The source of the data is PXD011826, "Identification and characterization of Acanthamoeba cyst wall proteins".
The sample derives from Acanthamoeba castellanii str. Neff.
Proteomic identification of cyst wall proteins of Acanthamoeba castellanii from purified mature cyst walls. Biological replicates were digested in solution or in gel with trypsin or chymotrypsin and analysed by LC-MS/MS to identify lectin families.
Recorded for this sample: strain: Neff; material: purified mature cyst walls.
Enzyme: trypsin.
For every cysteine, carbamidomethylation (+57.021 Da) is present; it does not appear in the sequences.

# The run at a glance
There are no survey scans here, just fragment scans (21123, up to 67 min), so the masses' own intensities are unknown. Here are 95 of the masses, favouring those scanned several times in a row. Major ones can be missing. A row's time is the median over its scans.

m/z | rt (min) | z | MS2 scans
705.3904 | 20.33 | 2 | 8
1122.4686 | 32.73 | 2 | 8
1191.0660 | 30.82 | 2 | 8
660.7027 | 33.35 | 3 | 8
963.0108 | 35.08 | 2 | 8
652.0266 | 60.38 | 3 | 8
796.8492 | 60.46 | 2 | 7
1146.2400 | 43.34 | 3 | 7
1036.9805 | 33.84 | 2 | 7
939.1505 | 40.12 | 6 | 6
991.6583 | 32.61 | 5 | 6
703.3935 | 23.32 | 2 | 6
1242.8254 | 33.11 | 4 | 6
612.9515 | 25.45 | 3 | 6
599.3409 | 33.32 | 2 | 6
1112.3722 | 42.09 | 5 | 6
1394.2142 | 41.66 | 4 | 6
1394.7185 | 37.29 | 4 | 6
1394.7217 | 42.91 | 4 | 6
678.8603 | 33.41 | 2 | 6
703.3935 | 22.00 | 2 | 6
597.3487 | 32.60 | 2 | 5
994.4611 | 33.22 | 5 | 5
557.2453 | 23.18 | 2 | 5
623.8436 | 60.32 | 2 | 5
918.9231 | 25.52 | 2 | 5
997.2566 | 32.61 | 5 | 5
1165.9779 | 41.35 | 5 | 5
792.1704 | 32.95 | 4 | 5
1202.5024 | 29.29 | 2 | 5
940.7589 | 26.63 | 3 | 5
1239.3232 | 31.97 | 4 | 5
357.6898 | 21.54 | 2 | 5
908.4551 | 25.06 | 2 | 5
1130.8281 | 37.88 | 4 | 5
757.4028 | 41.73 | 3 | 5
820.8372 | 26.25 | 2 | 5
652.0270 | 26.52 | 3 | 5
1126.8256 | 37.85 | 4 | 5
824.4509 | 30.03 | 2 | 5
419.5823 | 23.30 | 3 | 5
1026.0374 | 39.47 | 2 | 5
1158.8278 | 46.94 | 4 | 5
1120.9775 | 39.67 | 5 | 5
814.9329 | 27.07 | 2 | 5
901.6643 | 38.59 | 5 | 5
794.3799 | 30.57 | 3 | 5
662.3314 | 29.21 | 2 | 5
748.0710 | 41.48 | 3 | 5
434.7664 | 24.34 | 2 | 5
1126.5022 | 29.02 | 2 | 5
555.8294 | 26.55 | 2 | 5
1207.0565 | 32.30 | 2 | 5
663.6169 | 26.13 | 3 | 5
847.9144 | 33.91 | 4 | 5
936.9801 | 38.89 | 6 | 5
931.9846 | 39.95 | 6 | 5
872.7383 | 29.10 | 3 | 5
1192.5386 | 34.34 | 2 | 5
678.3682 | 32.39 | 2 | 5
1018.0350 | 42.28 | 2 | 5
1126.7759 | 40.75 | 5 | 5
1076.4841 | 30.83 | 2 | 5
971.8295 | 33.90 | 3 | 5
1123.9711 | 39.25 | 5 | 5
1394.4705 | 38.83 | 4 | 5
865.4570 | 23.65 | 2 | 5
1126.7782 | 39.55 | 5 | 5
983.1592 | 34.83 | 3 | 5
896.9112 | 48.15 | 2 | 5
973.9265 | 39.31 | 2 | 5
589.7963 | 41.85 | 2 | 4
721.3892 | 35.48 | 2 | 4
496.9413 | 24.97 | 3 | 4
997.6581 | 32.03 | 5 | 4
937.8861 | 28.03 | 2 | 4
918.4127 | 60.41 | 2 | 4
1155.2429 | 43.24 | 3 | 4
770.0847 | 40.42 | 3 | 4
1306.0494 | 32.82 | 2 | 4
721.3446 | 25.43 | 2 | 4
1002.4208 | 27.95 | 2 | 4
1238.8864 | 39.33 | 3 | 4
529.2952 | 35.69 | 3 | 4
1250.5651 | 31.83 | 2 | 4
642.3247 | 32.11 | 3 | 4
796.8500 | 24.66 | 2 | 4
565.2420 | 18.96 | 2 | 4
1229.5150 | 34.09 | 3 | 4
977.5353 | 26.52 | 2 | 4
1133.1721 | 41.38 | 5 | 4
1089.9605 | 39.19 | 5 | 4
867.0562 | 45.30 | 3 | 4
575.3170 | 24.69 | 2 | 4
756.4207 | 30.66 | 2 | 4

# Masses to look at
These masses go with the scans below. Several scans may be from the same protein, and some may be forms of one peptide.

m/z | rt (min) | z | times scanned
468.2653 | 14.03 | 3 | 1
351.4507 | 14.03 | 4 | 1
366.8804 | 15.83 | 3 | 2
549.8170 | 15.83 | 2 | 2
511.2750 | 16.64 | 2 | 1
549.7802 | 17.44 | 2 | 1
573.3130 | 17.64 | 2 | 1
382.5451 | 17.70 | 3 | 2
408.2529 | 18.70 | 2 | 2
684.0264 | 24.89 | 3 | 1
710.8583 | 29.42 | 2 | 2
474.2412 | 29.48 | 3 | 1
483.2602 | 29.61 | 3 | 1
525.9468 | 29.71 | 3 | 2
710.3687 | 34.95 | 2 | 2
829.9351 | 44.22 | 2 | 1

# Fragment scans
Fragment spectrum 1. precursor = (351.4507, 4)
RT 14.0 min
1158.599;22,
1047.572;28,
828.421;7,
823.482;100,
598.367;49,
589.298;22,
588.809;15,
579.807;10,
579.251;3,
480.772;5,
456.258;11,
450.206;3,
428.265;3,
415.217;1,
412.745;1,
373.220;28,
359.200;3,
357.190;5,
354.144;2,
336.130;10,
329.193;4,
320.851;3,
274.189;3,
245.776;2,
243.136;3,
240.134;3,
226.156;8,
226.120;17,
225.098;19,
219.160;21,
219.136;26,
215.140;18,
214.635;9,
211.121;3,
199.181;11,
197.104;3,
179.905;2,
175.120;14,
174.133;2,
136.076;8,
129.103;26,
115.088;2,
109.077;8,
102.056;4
Proposed sequence: LLESHPQPKPTR [confident]
From: Signal recognition particle subunit SRP72 (ACA1_369660, L8H0D1)
Peaks accounted for:
E immonium: 102.056
y1: 175.120
int. SH-CO: 197.104
a2: 199.181
int. LE-CO: 215.140
int. SH: 225.098
int. PQ: 226.120
int. PK: 226.156
int. LE: 243.136
y8³⁺: 320.851
int. ESH-H2O: 336.130
int. ESH: 354.144
y3: 373.220
y8²⁺: 480.772
y10-H2O²⁺: 579.807
y10²⁺: 588.809
y5: 598.367
y7: 823.482
y9: 1047.572
y10-H2O: 1158.599

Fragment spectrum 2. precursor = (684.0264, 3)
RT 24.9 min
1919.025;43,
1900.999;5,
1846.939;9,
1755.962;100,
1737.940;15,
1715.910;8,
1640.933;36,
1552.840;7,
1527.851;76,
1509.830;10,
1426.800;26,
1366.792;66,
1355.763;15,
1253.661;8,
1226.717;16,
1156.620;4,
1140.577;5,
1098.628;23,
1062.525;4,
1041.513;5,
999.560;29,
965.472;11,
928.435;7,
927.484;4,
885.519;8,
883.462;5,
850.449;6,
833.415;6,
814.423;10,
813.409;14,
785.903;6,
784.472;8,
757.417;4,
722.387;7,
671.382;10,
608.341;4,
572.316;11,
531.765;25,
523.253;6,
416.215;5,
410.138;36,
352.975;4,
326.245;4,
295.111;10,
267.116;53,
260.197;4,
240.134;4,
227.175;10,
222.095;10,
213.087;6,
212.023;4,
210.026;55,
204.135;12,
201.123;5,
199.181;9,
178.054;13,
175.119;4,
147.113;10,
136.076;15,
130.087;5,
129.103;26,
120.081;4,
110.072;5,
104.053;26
Proposed sequence: MYDITAEKVNTLVRPDGK [confident]
From: Ribosomal protein L23, putative (ACA1_164710, L8GRL5)
Peaks accounted for:
M immonium: 104.053
y1-H2O: 129.103
y1-NH3: 130.087
Y immonium: 136.076
y1: 147.113
y2: 204.135
int. PD: 213.087
a2: 267.116
b2: 295.111
b3: 410.138
y4: 416.215
y5: 572.316
y6: 671.382
y7: 784.472
y8: 885.519
y9: 999.560
y10: 1098.628
y11: 1226.717
y12: 1355.763
y13: 1426.800
y14-H2O: 1509.830
y14: 1527.851
y15: 1640.933
y16-H2O: 1737.940
y16: 1755.962
b16: 1846.939
y17-H2O: 1900.999
y17: 1919.025

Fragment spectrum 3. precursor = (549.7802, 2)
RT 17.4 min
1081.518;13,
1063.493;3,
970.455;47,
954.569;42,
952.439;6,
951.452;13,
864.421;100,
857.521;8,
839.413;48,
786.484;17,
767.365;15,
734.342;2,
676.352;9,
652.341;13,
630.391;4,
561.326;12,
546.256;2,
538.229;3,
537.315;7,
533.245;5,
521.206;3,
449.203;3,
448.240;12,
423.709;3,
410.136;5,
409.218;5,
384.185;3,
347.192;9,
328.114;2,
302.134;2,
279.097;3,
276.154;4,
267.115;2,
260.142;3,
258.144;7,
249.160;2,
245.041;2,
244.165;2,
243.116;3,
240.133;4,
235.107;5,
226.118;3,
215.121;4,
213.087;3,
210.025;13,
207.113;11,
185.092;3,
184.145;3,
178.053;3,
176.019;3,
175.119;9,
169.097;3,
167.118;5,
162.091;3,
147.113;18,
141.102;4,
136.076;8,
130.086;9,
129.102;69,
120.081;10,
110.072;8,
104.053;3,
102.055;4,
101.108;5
Proposed sequence: KMYDITAEK [confident]
From: Ribosomal protein L23, putative (ACA1_164710, L8GRL5)
Peaks accounted for:
a1: 101.108
E immonium: 102.055
M immonium: 104.053
y1-H2O: 129.102
y1-NH3: 130.086
Y immonium: 136.076
y1: 147.113
b2-NH3: 243.116
y2-H2O: 258.144
b2: 260.142
y2: 276.154
int. TAE: 302.134
y3: 347.192
int. MYD: 410.136
y4: 448.240
b4-NH3: 521.206
b4: 538.229
y5: 561.326
y6: 676.352
y7: 839.413
b8: 952.439
y8: 970.455

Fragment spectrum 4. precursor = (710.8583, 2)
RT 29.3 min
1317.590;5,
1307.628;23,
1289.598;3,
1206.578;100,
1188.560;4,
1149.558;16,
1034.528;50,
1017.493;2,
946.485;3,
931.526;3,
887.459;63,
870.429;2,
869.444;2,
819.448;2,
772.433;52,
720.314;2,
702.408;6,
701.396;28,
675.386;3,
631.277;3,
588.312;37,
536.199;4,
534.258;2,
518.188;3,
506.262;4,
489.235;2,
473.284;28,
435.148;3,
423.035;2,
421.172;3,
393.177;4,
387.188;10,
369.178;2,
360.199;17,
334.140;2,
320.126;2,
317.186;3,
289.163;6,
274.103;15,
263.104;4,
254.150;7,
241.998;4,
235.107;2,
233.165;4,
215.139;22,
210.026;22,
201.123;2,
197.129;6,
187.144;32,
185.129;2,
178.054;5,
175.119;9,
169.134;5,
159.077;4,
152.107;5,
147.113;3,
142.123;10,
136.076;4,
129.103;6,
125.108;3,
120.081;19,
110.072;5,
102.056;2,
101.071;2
Proposed sequence: LTGDFDALDIANR [confident]
From: Ribosomal protein L23, putative (ACA1_164710, L8GRL5)
Peaks accounted for:
F immonium: 120.081
int. TG: 159.077
y1: 175.119
int. AL: 185.129
a2: 187.144
b2-H2O: 197.129
b2: 215.139
int. DF-CO: 235.107
b3-H2O: 254.150
int. DF: 263.104
int. TGD: 274.103
y2: 289.163
int. GDF: 320.126
int. FDA: 334.140
y3: 360.199
b4-H2O: 369.178
b4: 387.188
int. TGDF: 421.172
y4: 473.284
a5: 506.262
b5: 534.258
y5: 588.312
b6-H2O: 631.277
y6: 701.396
b7: 720.314
y7: 772.433
y8-H2O: 869.444
y8-NH3: 870.429
y8: 887.459
y9-NH3: 1017.493
y9: 1034.528
y10: 1149.558
y11-H2O: 1188.560
y11: 1206.578
y12: 1307.628

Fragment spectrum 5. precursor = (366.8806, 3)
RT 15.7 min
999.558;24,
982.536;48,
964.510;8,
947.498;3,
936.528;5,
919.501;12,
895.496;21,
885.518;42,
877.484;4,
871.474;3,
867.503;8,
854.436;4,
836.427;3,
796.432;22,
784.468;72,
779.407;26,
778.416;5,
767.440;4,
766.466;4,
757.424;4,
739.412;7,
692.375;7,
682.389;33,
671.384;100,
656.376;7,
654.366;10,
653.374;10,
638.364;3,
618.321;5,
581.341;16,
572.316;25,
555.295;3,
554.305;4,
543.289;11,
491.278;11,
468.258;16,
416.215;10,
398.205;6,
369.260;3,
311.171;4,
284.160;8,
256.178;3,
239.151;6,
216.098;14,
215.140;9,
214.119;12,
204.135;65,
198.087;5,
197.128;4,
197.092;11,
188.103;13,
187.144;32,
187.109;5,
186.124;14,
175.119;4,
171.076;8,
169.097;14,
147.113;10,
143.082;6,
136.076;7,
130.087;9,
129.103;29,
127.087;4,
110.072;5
Against scan 2, this peptide measures about 951.44 Da lighter. Recurring here: that scan's y1, y2, y4, y5, y6, y7, y8 and y9. Moved by the same mass: that scan's b16 to 895.496 (b8 here).
Proposed sequence: VNTLVRPDGK [confident]
From: Ribosomal protein L23, putative (ACA1_164710, L8GRL5)
Peaks accounted for:
y1-H2O: 129.103
y1-NH3: 130.087
y1: 147.113
a2: 186.124
y2-NH3: 187.109
int. TL-CO: 187.144
int. NT-CO: 188.103
b2-NH3: 197.092
int. TL-H2O: 197.128
int. NT-H2O: 198.087
y2: 204.135
b2: 214.119
int. TL: 215.140
int. NT: 216.098
int. VR: 256.178
int. LVR: 369.260
y4-H2O: 398.205
y4: 416.215
int. VRPD: 468.258
y9-H2O²⁺: 491.278
y5-H2O: 554.305
y5-NH3: 555.295
y5: 572.316
y6-H2O: 653.374
y6: 671.384
y7-H2O: 766.466
y7-NH3: 767.440
y7: 784.468
y8-H2O: 867.503
b8-H2O: 877.484
y8: 885.518
b8: 895.496
y9-NH3: 982.536
y9: 999.558

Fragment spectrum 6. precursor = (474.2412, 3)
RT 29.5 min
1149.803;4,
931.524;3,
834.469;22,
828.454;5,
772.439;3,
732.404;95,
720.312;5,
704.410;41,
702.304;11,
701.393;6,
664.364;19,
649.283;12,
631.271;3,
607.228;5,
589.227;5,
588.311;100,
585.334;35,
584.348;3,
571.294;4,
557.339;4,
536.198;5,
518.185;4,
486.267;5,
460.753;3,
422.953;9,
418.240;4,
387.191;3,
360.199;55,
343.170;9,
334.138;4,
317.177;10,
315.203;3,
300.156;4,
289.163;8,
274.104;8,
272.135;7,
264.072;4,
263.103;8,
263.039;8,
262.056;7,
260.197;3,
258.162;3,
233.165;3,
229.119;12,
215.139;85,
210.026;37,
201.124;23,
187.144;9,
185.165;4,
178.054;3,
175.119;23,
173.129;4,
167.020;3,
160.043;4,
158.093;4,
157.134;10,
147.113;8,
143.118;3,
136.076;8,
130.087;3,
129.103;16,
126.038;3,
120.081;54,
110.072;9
Same neutral mass as scan 4, in a different charge state and at about the same time. Shared peaks include that scan's b2, b4, y1, y2, y3, y5, y6 and y7.
Proposed sequence: LTGDFDALDIANR [confident]
From: Ribosomal protein L23, putative (ACA1_164710, L8GRL5)
Peaks accounted for:
F immonium: 120.081
y1-NH3: 158.093
y1: 175.119
a2: 187.144
int. LD-CO: 201.124
b2: 215.139
int. LD: 229.119
int. DF: 263.103
y2-NH3: 272.135
int. TGD: 274.104
y2: 289.163
int. DAL: 300.156
int. FDA: 334.138
y3-NH3: 343.170
y3: 360.199
b4: 387.191
y5: 588.311
b6-H2O: 631.271
b6: 649.283
y6: 701.393
b7-H2O: 702.304
y7: 772.439

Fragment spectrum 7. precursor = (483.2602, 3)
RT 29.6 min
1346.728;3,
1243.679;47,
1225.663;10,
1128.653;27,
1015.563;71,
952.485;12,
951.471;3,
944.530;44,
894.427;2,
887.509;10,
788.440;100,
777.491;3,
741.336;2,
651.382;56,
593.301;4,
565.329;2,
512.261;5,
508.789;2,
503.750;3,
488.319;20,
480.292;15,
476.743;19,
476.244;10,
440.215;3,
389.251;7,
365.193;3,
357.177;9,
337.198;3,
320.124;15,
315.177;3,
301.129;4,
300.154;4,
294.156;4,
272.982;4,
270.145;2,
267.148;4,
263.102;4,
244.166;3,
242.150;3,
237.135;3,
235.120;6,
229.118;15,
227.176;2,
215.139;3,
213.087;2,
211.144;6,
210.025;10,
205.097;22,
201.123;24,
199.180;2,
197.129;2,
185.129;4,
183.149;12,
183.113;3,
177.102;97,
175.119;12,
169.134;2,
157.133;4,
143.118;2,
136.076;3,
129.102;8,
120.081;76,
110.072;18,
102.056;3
Proposed sequence: GFDLAGVHYVTLR [confident]
From: Profilin (ACA1_036400, L8HBM2)
Peaks accounted for:
H immonium: 110.072
F immonium: 120.081
Y immonium: 136.076
int. LA-CO: 157.133
y1: 175.119
a2: 177.102
int. VT-H2O: 183.113
int. LA: 185.129
int. TL-H2O: 197.129
int. VT: 201.123
b2: 205.097
int. TL: 215.139
int. DL: 229.118
int. VH: 237.135
int. LAG: 242.150
int. FD: 263.102
int. GVH: 294.156
int. DLA: 300.154
int. HY: 301.129
b3: 320.124
int. DLAG: 357.177
int. AGVH: 365.193
y3: 389.251
y4: 488.319
y5: 651.382
y6: 788.440
y7: 887.509
y8: 944.530
y9: 1015.563
y10: 1128.653
y11-H2O: 1225.663
y11: 1243.679

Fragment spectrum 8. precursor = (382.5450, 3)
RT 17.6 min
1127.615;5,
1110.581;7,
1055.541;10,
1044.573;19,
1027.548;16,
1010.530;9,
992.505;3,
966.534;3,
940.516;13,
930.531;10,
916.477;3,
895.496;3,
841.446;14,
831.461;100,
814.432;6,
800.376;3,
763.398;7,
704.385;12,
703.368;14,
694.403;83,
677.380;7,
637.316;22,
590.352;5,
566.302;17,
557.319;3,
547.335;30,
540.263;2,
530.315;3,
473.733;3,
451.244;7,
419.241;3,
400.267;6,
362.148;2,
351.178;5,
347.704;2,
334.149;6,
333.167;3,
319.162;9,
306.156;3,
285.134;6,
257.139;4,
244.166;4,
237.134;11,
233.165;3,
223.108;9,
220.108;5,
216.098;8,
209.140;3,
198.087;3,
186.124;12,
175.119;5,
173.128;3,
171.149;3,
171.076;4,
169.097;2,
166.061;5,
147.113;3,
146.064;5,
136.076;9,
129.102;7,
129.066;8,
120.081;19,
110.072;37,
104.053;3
Proposed sequence: TNVHFFRPK [confident]
From: Ribosomal protein L23, putative (ACA1_164710, L8GRL5)
Peaks accounted for:
H immonium: 110.072
F immonium: 120.081
y1-H2O: 129.102
y1: 147.113
b2-H2O: 198.087
int. VH-CO: 209.140
b2: 216.098
int. VH: 237.134
y2: 244.166
int. HF-CO: 257.139
int. HF: 285.134
y5²⁺: 347.704
int. NVH: 351.178
y3: 400.267
int. FFR: 451.244
y4: 547.335
y5-NH3: 677.380
y5: 694.403
y6-NH3: 814.432
y6: 831.461
y7: 930.531
y8-NH3: 1027.548
y8: 1044.573

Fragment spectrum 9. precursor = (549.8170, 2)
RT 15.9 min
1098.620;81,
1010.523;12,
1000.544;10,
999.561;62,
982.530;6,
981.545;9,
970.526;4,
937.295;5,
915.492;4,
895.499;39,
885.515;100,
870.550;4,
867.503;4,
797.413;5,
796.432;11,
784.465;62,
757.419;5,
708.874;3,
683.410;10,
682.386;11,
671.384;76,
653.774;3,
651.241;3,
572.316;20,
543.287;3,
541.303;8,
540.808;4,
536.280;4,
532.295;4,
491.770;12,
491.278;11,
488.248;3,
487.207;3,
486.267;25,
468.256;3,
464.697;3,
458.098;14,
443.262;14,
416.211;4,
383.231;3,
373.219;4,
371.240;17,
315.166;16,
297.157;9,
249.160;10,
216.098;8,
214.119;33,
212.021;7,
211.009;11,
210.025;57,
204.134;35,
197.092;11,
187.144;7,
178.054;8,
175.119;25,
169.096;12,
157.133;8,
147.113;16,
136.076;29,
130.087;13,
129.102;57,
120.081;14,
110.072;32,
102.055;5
Same neutral mass as scan 5, at another charge and at about the same time. Recurring here: scan 5's y1, y2, y4, y5, y6, y7, y8 and y9.
Proposed sequence: VNTLVRPDGK [confident]
From: Ribosomal protein L23, putative (ACA1_164710, L8GRL5)
Peaks accounted for:
y1-H2O: 129.102
y1-NH3: 130.087
y1: 147.113
b2-NH3: 197.092
y2: 204.134
b2: 214.119
int. NT: 216.098
b3-H2O: 297.157
b3: 315.166
y4: 416.211
y8²⁺: 443.262
b9-NH3²⁺: 468.256
y9-H2O²⁺: 491.278
y9-NH3²⁺: 491.770
p-H2O²⁺: 540.808
p-NH3²⁺: 541.303
y5: 572.316
y6: 671.384
y7: 784.465
y8-H2O: 867.503
y8: 885.515
b8: 895.499
y9-H2O: 981.545
y9-NH3: 982.530
y9: 999.561
p: 1098.620

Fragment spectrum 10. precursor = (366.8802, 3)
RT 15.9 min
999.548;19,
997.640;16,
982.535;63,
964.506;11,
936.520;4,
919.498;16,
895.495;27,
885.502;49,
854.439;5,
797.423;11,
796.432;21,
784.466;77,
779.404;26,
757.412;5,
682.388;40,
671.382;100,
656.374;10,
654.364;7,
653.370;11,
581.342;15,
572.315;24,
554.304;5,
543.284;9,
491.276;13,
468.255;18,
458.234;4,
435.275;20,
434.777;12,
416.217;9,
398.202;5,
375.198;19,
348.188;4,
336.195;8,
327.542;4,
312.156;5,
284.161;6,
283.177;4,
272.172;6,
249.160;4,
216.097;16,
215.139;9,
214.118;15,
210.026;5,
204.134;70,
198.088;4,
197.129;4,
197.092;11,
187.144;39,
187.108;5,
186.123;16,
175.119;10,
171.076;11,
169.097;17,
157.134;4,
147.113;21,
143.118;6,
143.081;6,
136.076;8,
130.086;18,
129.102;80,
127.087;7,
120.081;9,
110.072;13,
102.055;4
Same neutral mass as scan 9, in a different charge state and at about the same time. Shared peaks include scan 9's b8, y1, y2, y4, y5, y6, y7 and y9.
Proposed sequence: VNTLVRPDGK [confident]
From: Ribosomal protein L23, putative (ACA1_164710, L8GRL5)
Peaks accounted for:
y1-H2O: 129.102
y1-NH3: 130.086
y1: 147.113
a2: 186.123
y2-NH3: 187.108
int. TL-CO: 187.144
b2-NH3: 197.092
int. TL-H2O: 197.129
int. NT-H2O: 198.088
y2: 204.134
b2: 214.118
int. TL: 215.139
int. NT: 216.097
y6²⁺: 336.195
y4-H2O: 398.202
y4: 416.217
int. VRPD: 468.255
y9-H2O²⁺: 491.276
y5-H2O: 554.304
y5: 572.315
y6-H2O: 653.370
y6: 671.382
y7: 784.466
b8: 895.495
y9-NH3: 982.535
y9: 999.548

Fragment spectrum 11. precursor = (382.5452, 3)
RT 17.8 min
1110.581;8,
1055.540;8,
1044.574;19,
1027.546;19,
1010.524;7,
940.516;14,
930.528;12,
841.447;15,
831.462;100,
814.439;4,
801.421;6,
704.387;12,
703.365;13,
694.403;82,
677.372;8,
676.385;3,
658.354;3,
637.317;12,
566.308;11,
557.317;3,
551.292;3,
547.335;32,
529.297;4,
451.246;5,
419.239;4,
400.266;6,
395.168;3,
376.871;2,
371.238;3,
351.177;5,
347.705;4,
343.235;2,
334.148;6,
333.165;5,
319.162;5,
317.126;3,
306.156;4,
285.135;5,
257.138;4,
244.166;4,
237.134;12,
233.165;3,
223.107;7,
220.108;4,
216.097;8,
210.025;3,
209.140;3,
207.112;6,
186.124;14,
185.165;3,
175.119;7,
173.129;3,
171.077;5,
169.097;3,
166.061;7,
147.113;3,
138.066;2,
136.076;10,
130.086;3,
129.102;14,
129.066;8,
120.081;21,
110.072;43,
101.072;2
The same precursor as scan 8 and at about the same time. The peaks in common include that scan's y2, y3, y4, y5, y5²⁺, y6, y7 and y8.
Proposed sequence: TNVHFFRPK [confident]
From: Ribosomal protein L23, putative (ACA1_164710, L8GRL5)
Peaks accounted for:
H immonium: 110.072
F immonium: 120.081
y1-H2O: 129.102
y1-NH3: 130.086
y1: 147.113
int. VH-CO: 209.140
b2: 216.097
int. VH: 237.134
y2: 244.166
int. HF-CO: 257.138
int. HF: 285.135
y5²⁺: 347.705
int. NVH: 351.177
p-NH3³⁺: 376.871
y3: 400.266
int. FFR: 451.246
y4: 547.335
y5-NH3: 677.372
y5: 694.403
y6-NH3: 814.439
y6: 831.462
y7: 930.528
y8-NH3: 1027.546
y8: 1044.574

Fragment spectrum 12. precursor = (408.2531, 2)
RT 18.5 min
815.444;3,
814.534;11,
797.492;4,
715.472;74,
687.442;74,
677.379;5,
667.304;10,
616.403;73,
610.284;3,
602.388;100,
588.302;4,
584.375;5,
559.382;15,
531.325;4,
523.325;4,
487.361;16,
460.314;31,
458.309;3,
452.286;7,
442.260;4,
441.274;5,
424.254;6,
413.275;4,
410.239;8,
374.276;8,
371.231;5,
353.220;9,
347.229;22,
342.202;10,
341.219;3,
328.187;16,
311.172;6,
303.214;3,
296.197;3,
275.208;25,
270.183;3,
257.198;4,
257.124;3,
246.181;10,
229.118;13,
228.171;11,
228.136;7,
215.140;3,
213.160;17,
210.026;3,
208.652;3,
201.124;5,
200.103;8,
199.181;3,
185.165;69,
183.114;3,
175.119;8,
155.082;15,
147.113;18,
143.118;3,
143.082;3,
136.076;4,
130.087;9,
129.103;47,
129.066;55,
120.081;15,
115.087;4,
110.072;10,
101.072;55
Proposed sequence: GAAGVITVK [confident]
From: Profilin (ACA1_036400, L8HBM2)
Peaks accounted for:
a2: 101.072
b2: 129.066
y1-H2O: 129.103
y1-NH3: 130.087
y1: 147.113
b3: 200.103
int. AGV: 228.136
y2-H2O: 228.171
y2: 246.181
b4: 257.124
int. GVI: 270.183
int. AGVI: 341.219
y3: 347.229
y8-NH3²⁺: 371.231
int. VITV: 413.275
y4: 460.314
y5: 559.382
y6: 616.403
y7: 687.442

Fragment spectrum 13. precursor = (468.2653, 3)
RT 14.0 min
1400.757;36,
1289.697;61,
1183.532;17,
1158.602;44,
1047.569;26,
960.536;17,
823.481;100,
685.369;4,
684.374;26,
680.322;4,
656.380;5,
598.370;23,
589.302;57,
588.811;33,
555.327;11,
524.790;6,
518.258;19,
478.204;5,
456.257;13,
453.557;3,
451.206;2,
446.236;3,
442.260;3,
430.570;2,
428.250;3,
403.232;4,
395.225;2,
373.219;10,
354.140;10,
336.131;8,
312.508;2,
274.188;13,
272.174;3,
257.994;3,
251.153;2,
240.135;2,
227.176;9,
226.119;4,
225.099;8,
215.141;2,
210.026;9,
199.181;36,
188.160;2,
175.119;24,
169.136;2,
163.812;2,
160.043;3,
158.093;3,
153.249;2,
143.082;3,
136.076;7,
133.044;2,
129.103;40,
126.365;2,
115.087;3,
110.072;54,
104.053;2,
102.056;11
Same neutral mass as scan 1, in a different charge state and at about the same time. Recurring here: that scan's y1, y3, y5, y7, y9 and y10²⁺.
Proposed sequence: LLESHPQPKPTR [confident]
From: Signal recognition particle subunit SRP72 (ACA1_369660, L8H0D1)
Peaks accounted for:
E immonium: 102.056
H immonium: 110.072
y1-NH3: 158.093
y1: 175.119
a2: 199.181
int. SH: 225.099
int. PQ: 226.119
b2: 227.176
int. ESH-H2O: 336.131
int. ESH: 354.140
y3: 373.219
y11³⁺: 430.570
y10²⁺: 588.811
y5: 598.370
y7: 823.481
y8: 960.536
y9: 1047.569
y10-H2O: 1158.602
y11: 1289.697

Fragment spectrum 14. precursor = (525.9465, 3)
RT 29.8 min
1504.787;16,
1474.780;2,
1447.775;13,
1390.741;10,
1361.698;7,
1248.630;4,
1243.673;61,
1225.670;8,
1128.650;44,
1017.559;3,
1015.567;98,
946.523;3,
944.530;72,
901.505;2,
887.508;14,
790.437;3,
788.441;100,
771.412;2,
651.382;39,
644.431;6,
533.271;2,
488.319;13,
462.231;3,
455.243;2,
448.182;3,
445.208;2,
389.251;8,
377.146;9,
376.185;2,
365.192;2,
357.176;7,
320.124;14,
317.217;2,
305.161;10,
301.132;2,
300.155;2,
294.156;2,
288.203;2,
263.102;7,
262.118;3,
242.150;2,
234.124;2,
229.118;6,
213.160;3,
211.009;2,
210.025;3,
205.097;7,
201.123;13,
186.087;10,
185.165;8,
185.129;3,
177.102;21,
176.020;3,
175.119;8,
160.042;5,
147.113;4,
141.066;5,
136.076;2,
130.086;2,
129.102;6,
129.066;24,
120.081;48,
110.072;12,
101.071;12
Relative to scan 7, this peptide measures about 128.06 Da heavier. Recurring here: scan 7's y4, y5, y6, y7, y8, y9, y10 and y11. Moved by the same mass: scan 7's b3 to 448.182 (b5 here).
Proposed sequence: AGGFDLAGVHYVTLR [confident]
From: Profilin (ACA1_036400, L8HBM2)
Peaks accounted for:
a2: 101.071
H immonium: 110.072
F immonium: 120.081
b2: 129.066
Y immonium: 136.076
y1: 175.119
int. GF-CO: 177.102
int. LA: 185.129
b3: 186.087
int. VT: 201.123
int. GF: 205.097
int. DL: 229.118
int. LAG: 242.150
int. GGF: 262.118
int. FD: 263.102
y2: 288.203
int. GVH: 294.156
int. DLA: 300.155
int. HY: 301.132
int. GFD: 320.124
int. DLAG: 357.176
int. AGVH: 365.192
int. FDL: 376.185
int. GGFD: 377.146
y3: 389.251
b5: 448.182
y4: 488.319
y5: 651.382
y6-NH3: 771.412
y6: 788.441
y7: 887.508
y8: 944.530
y9: 1015.567
y10: 1128.650
y11-H2O: 1225.670
y11: 1243.673
y12: 1390.741
y13: 1447.775
y14: 1504.787

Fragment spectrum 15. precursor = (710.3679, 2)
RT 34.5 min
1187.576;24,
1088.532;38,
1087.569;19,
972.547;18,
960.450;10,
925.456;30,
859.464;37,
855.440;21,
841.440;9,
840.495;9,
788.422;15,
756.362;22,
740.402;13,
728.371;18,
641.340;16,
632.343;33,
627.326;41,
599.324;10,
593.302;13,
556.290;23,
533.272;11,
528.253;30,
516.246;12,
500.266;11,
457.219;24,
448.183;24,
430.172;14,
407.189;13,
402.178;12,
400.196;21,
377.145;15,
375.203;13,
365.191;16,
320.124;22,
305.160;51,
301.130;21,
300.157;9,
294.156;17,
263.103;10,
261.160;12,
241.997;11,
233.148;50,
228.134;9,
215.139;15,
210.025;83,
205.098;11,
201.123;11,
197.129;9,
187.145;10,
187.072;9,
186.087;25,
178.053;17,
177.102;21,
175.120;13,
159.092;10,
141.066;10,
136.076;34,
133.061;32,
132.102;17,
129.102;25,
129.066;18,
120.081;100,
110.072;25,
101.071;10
Against scan 14, this peptide measures about 156.10 Da lighter. Shared peaks include that scan's b2, b3 and b5. Shifted by that mass: scan 14's y2 to 132.102 (y1 here), y3 to 233.148 (y2 here), y6 to 632.343 (y5 here), y8 to 788.422 (y7 here), y9 to 859.464 (y8 here).
Proposed sequence: AGGFDLAGVHYVTL [confident]
From: Profilin (ACA1_036400, L8HBM2)
Peaks accounted for:
a2: 101.071
H immonium: 110.072
F immonium: 120.081
b2: 129.066
y1: 132.102
Y immonium: 136.076
int. GF-CO: 177.102
b3: 186.087
int. VT: 201.123
int. GF: 205.098
y2-H2O: 215.139
int. AGV: 228.134
y2: 233.148
int. FD: 263.103
int. GVH: 294.156
int. DLA: 300.157
int. HY: 301.130
int. GFD: 320.124
int. AGVH: 365.191
int. GGFD: 377.145
int. VHY: 400.196
b5-H2O: 430.172
b5: 448.183
int. GVHY: 457.219
y5: 632.343
y7: 788.422
y8-H2O: 841.440
y8: 859.464
b10: 925.456
y9: 972.547
y10: 1087.569
b11: 1088.532
b12: 1187.576

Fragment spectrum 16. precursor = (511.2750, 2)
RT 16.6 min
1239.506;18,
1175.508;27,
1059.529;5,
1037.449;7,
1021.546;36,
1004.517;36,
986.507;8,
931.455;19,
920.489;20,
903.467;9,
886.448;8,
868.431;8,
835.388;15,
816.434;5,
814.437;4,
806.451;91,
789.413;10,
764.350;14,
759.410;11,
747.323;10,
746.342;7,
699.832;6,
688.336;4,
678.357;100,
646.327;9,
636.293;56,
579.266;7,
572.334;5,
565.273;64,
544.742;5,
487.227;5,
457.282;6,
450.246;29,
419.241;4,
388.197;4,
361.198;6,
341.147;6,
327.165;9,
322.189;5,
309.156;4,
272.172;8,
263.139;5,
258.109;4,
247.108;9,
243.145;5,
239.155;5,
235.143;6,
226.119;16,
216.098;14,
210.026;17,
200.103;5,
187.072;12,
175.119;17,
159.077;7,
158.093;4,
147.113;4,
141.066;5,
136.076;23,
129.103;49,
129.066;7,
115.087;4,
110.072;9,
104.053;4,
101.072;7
Proposed sequence: TNKLDQFR [confident]
From: Ribosomal protein L23, putative (ACA1_164710, L8GRL5)
Peaks accounted for:
Q immonium: 101.072
y1-NH3: 158.093
y1: 175.119
b2: 216.098
y2: 322.189
b3-NH3: 327.165
y3: 450.246
b4: 457.282
y4: 565.273
y5: 678.357
y6: 806.451
y7-NH3: 903.467
y7: 920.489
p: 1021.546

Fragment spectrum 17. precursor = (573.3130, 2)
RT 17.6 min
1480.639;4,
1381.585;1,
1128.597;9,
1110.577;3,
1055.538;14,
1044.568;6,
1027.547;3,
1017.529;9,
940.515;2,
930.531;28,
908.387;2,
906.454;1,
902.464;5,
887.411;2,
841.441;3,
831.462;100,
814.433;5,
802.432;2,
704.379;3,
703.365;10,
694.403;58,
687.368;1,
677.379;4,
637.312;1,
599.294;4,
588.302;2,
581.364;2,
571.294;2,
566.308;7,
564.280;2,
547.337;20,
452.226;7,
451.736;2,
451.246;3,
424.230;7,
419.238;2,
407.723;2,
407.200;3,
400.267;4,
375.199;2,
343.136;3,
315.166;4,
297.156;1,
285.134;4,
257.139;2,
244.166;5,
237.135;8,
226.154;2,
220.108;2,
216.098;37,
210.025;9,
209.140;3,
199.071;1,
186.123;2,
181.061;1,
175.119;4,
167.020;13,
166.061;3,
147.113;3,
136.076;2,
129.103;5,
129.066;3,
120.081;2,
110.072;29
Same neutral mass as scan 8, in a different charge state and at about the same time. The peaks in common include that scan's y1, y2, y3, y4, y5, y6, y7 and y8.
Proposed sequence: TNVHFFRPK [confident]
From: Ribosomal protein L23, putative (ACA1_164710, L8GRL5)
Peaks accounted for:
H immonium: 110.072
F immonium: 120.081
y1-H2O: 129.103
y1: 147.113
b2-NH3: 199.071
int. VH-CO: 209.140
b2: 216.098
y2-H2O: 226.154
int. VH: 237.135
y2: 244.166
int. HF-CO: 257.139
int. HF: 285.134
b3-H2O: 297.156
b3: 315.166
y3: 400.267
y6-NH3²⁺: 407.723
a4: 424.230
int. FFR: 451.246
b7²⁺: 451.736
b4: 452.226
y4: 547.337
int. HFFR: 588.302
b5: 599.294
y5-NH3: 677.379
y5: 694.403
y6-NH3: 814.433
y6: 831.462
b7: 902.464
y7: 930.531
y8-NH3: 1027.547
y8: 1044.568

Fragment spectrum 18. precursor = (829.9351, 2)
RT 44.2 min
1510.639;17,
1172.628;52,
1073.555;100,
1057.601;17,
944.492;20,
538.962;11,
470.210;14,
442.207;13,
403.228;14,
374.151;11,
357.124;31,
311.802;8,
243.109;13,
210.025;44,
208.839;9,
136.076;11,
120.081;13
Proposed sequence: QNMLVYLQEFFVK [fairly confident]
From: Carboxypeptidase (ACA1_117020, L8H3Z1)
Peaks accounted for:
F immonium: 120.081
Y immonium: 136.076
b2: 243.109
b3-NH3: 357.124
b3: 374.151
b4-NH3: 470.210
y8: 1073.555
y9: 1172.628

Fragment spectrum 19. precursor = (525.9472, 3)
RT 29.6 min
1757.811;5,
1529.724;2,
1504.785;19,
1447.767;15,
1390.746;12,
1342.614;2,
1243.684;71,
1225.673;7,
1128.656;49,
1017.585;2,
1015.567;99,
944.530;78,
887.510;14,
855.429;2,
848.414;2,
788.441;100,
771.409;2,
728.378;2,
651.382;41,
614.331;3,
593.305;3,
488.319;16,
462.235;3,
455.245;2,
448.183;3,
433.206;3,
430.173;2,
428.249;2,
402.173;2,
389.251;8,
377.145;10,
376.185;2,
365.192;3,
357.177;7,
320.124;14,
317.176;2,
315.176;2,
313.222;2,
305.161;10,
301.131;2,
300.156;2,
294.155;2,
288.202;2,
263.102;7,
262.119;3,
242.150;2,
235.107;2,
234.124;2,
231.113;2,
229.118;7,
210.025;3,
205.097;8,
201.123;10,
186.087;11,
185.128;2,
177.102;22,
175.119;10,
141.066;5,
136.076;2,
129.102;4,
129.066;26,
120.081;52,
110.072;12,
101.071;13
Same precursor as scan 14 and at about the same time. The peaks in common include scan 14's y7, y8, y9, y10, y11, y12, y13 and y14.
Proposed sequence: AGGFDLAGVHYVTLR [confident]
From: Profilin (ACA1_036400, L8HBM2)
Peaks accounted for:
a2: 101.071
H immonium: 110.072
F immonium: 120.081
b2: 129.066
Y immonium: 136.076
y1: 175.119
int. GF-CO: 177.102
int. LA: 185.128
b3: 186.087
int. VT: 201.123
int. GF: 205.097
int. DL: 229.118
int. FD-CO: 235.107
int. LAG: 242.150
int. GGF: 262.119
int. FD: 263.102
y2: 288.202
int. GVH: 294.155
int. DLA: 300.156
int. HY: 301.131
int. GFD: 320.124
int. DLAG: 357.177
int. AGVH: 365.192
int. FDL: 376.185
int. GGFD: 377.145
y3: 389.251
b5-H2O: 430.173
int. GFDL: 433.206
b5: 448.183
y4: 488.319
y5: 651.382
y6-NH3: 771.409
y6: 788.441
y7: 887.510
y8: 944.530
y9: 1015.567
y10: 1128.656
y11-H2O: 1225.673
y11: 1243.684
y12: 1390.746
y13: 1447.767
y14: 1504.785

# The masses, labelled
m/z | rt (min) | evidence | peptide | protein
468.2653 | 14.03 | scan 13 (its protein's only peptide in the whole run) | LLESHPQPKPTR | Signal recognition particle subunit SRP72 (L8H0D1) (rests on one peptide)
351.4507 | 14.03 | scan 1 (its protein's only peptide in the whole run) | LLESHPQPKPTR | Signal recognition particle subunit SRP72 (L8H0D1) (rests on one peptide)
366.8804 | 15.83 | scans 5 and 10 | VNTLVRPDGK | Ribosomal protein L23, putative (L8GRL5)
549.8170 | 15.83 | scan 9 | VNTLVRPDGK | Ribosomal protein L23, putative (L8GRL5)
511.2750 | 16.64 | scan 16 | TNKLDQFR | Ribosomal protein L23, putative (L8GRL5)
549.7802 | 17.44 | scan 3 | KMYDITAEK | Ribosomal protein L23, putative (L8GRL5)
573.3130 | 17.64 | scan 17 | TNVHFFRPK | Ribosomal protein L23, putative (L8GRL5)
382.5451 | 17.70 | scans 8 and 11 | TNVHFFRPK | Ribosomal protein L23, putative (L8GRL5)
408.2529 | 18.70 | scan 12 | GAAGVITVK | Profilin (L8HBM2)
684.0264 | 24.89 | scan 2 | MYDITAEKVNTLVRPDGK | Ribosomal protein L23, putative (L8GRL5)
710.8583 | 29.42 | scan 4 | LTGDFDALDIANR | Ribosomal protein L23, putative (L8GRL5)
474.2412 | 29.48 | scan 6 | LTGDFDALDIANR | Ribosomal protein L23, putative (L8GRL5)
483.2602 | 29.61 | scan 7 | GFDLAGVHYVTLR | Profilin (L8HBM2)
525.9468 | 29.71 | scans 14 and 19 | AGGFDLAGVHYVTLR | Profilin (L8HBM2)
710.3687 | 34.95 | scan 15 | AGGFDLAGVHYVTL | Profilin (L8HBM2)
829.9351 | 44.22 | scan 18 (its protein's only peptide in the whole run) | QNMLVYLQEFFVK | Carboxypeptidase (L8H3Z1) (rests on one peptide)

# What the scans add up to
- Scans 2, 3, 4, 5, 6, 8, 9, 10, 11, 16 and 17: 6 peptides of Ribosomal protein L23, putative (ACA1_164710, L8GRL5). These scans cover residues 96-104, 122-129, 169-187 and 194-206 of its 210 residues.
- Scans 7, 12, 14, 15 and 19: 4 peptides of Profilin (ACA1_036400, L8HBM2). These scans cover residues 58-72 and 83-91 of its 130 residues.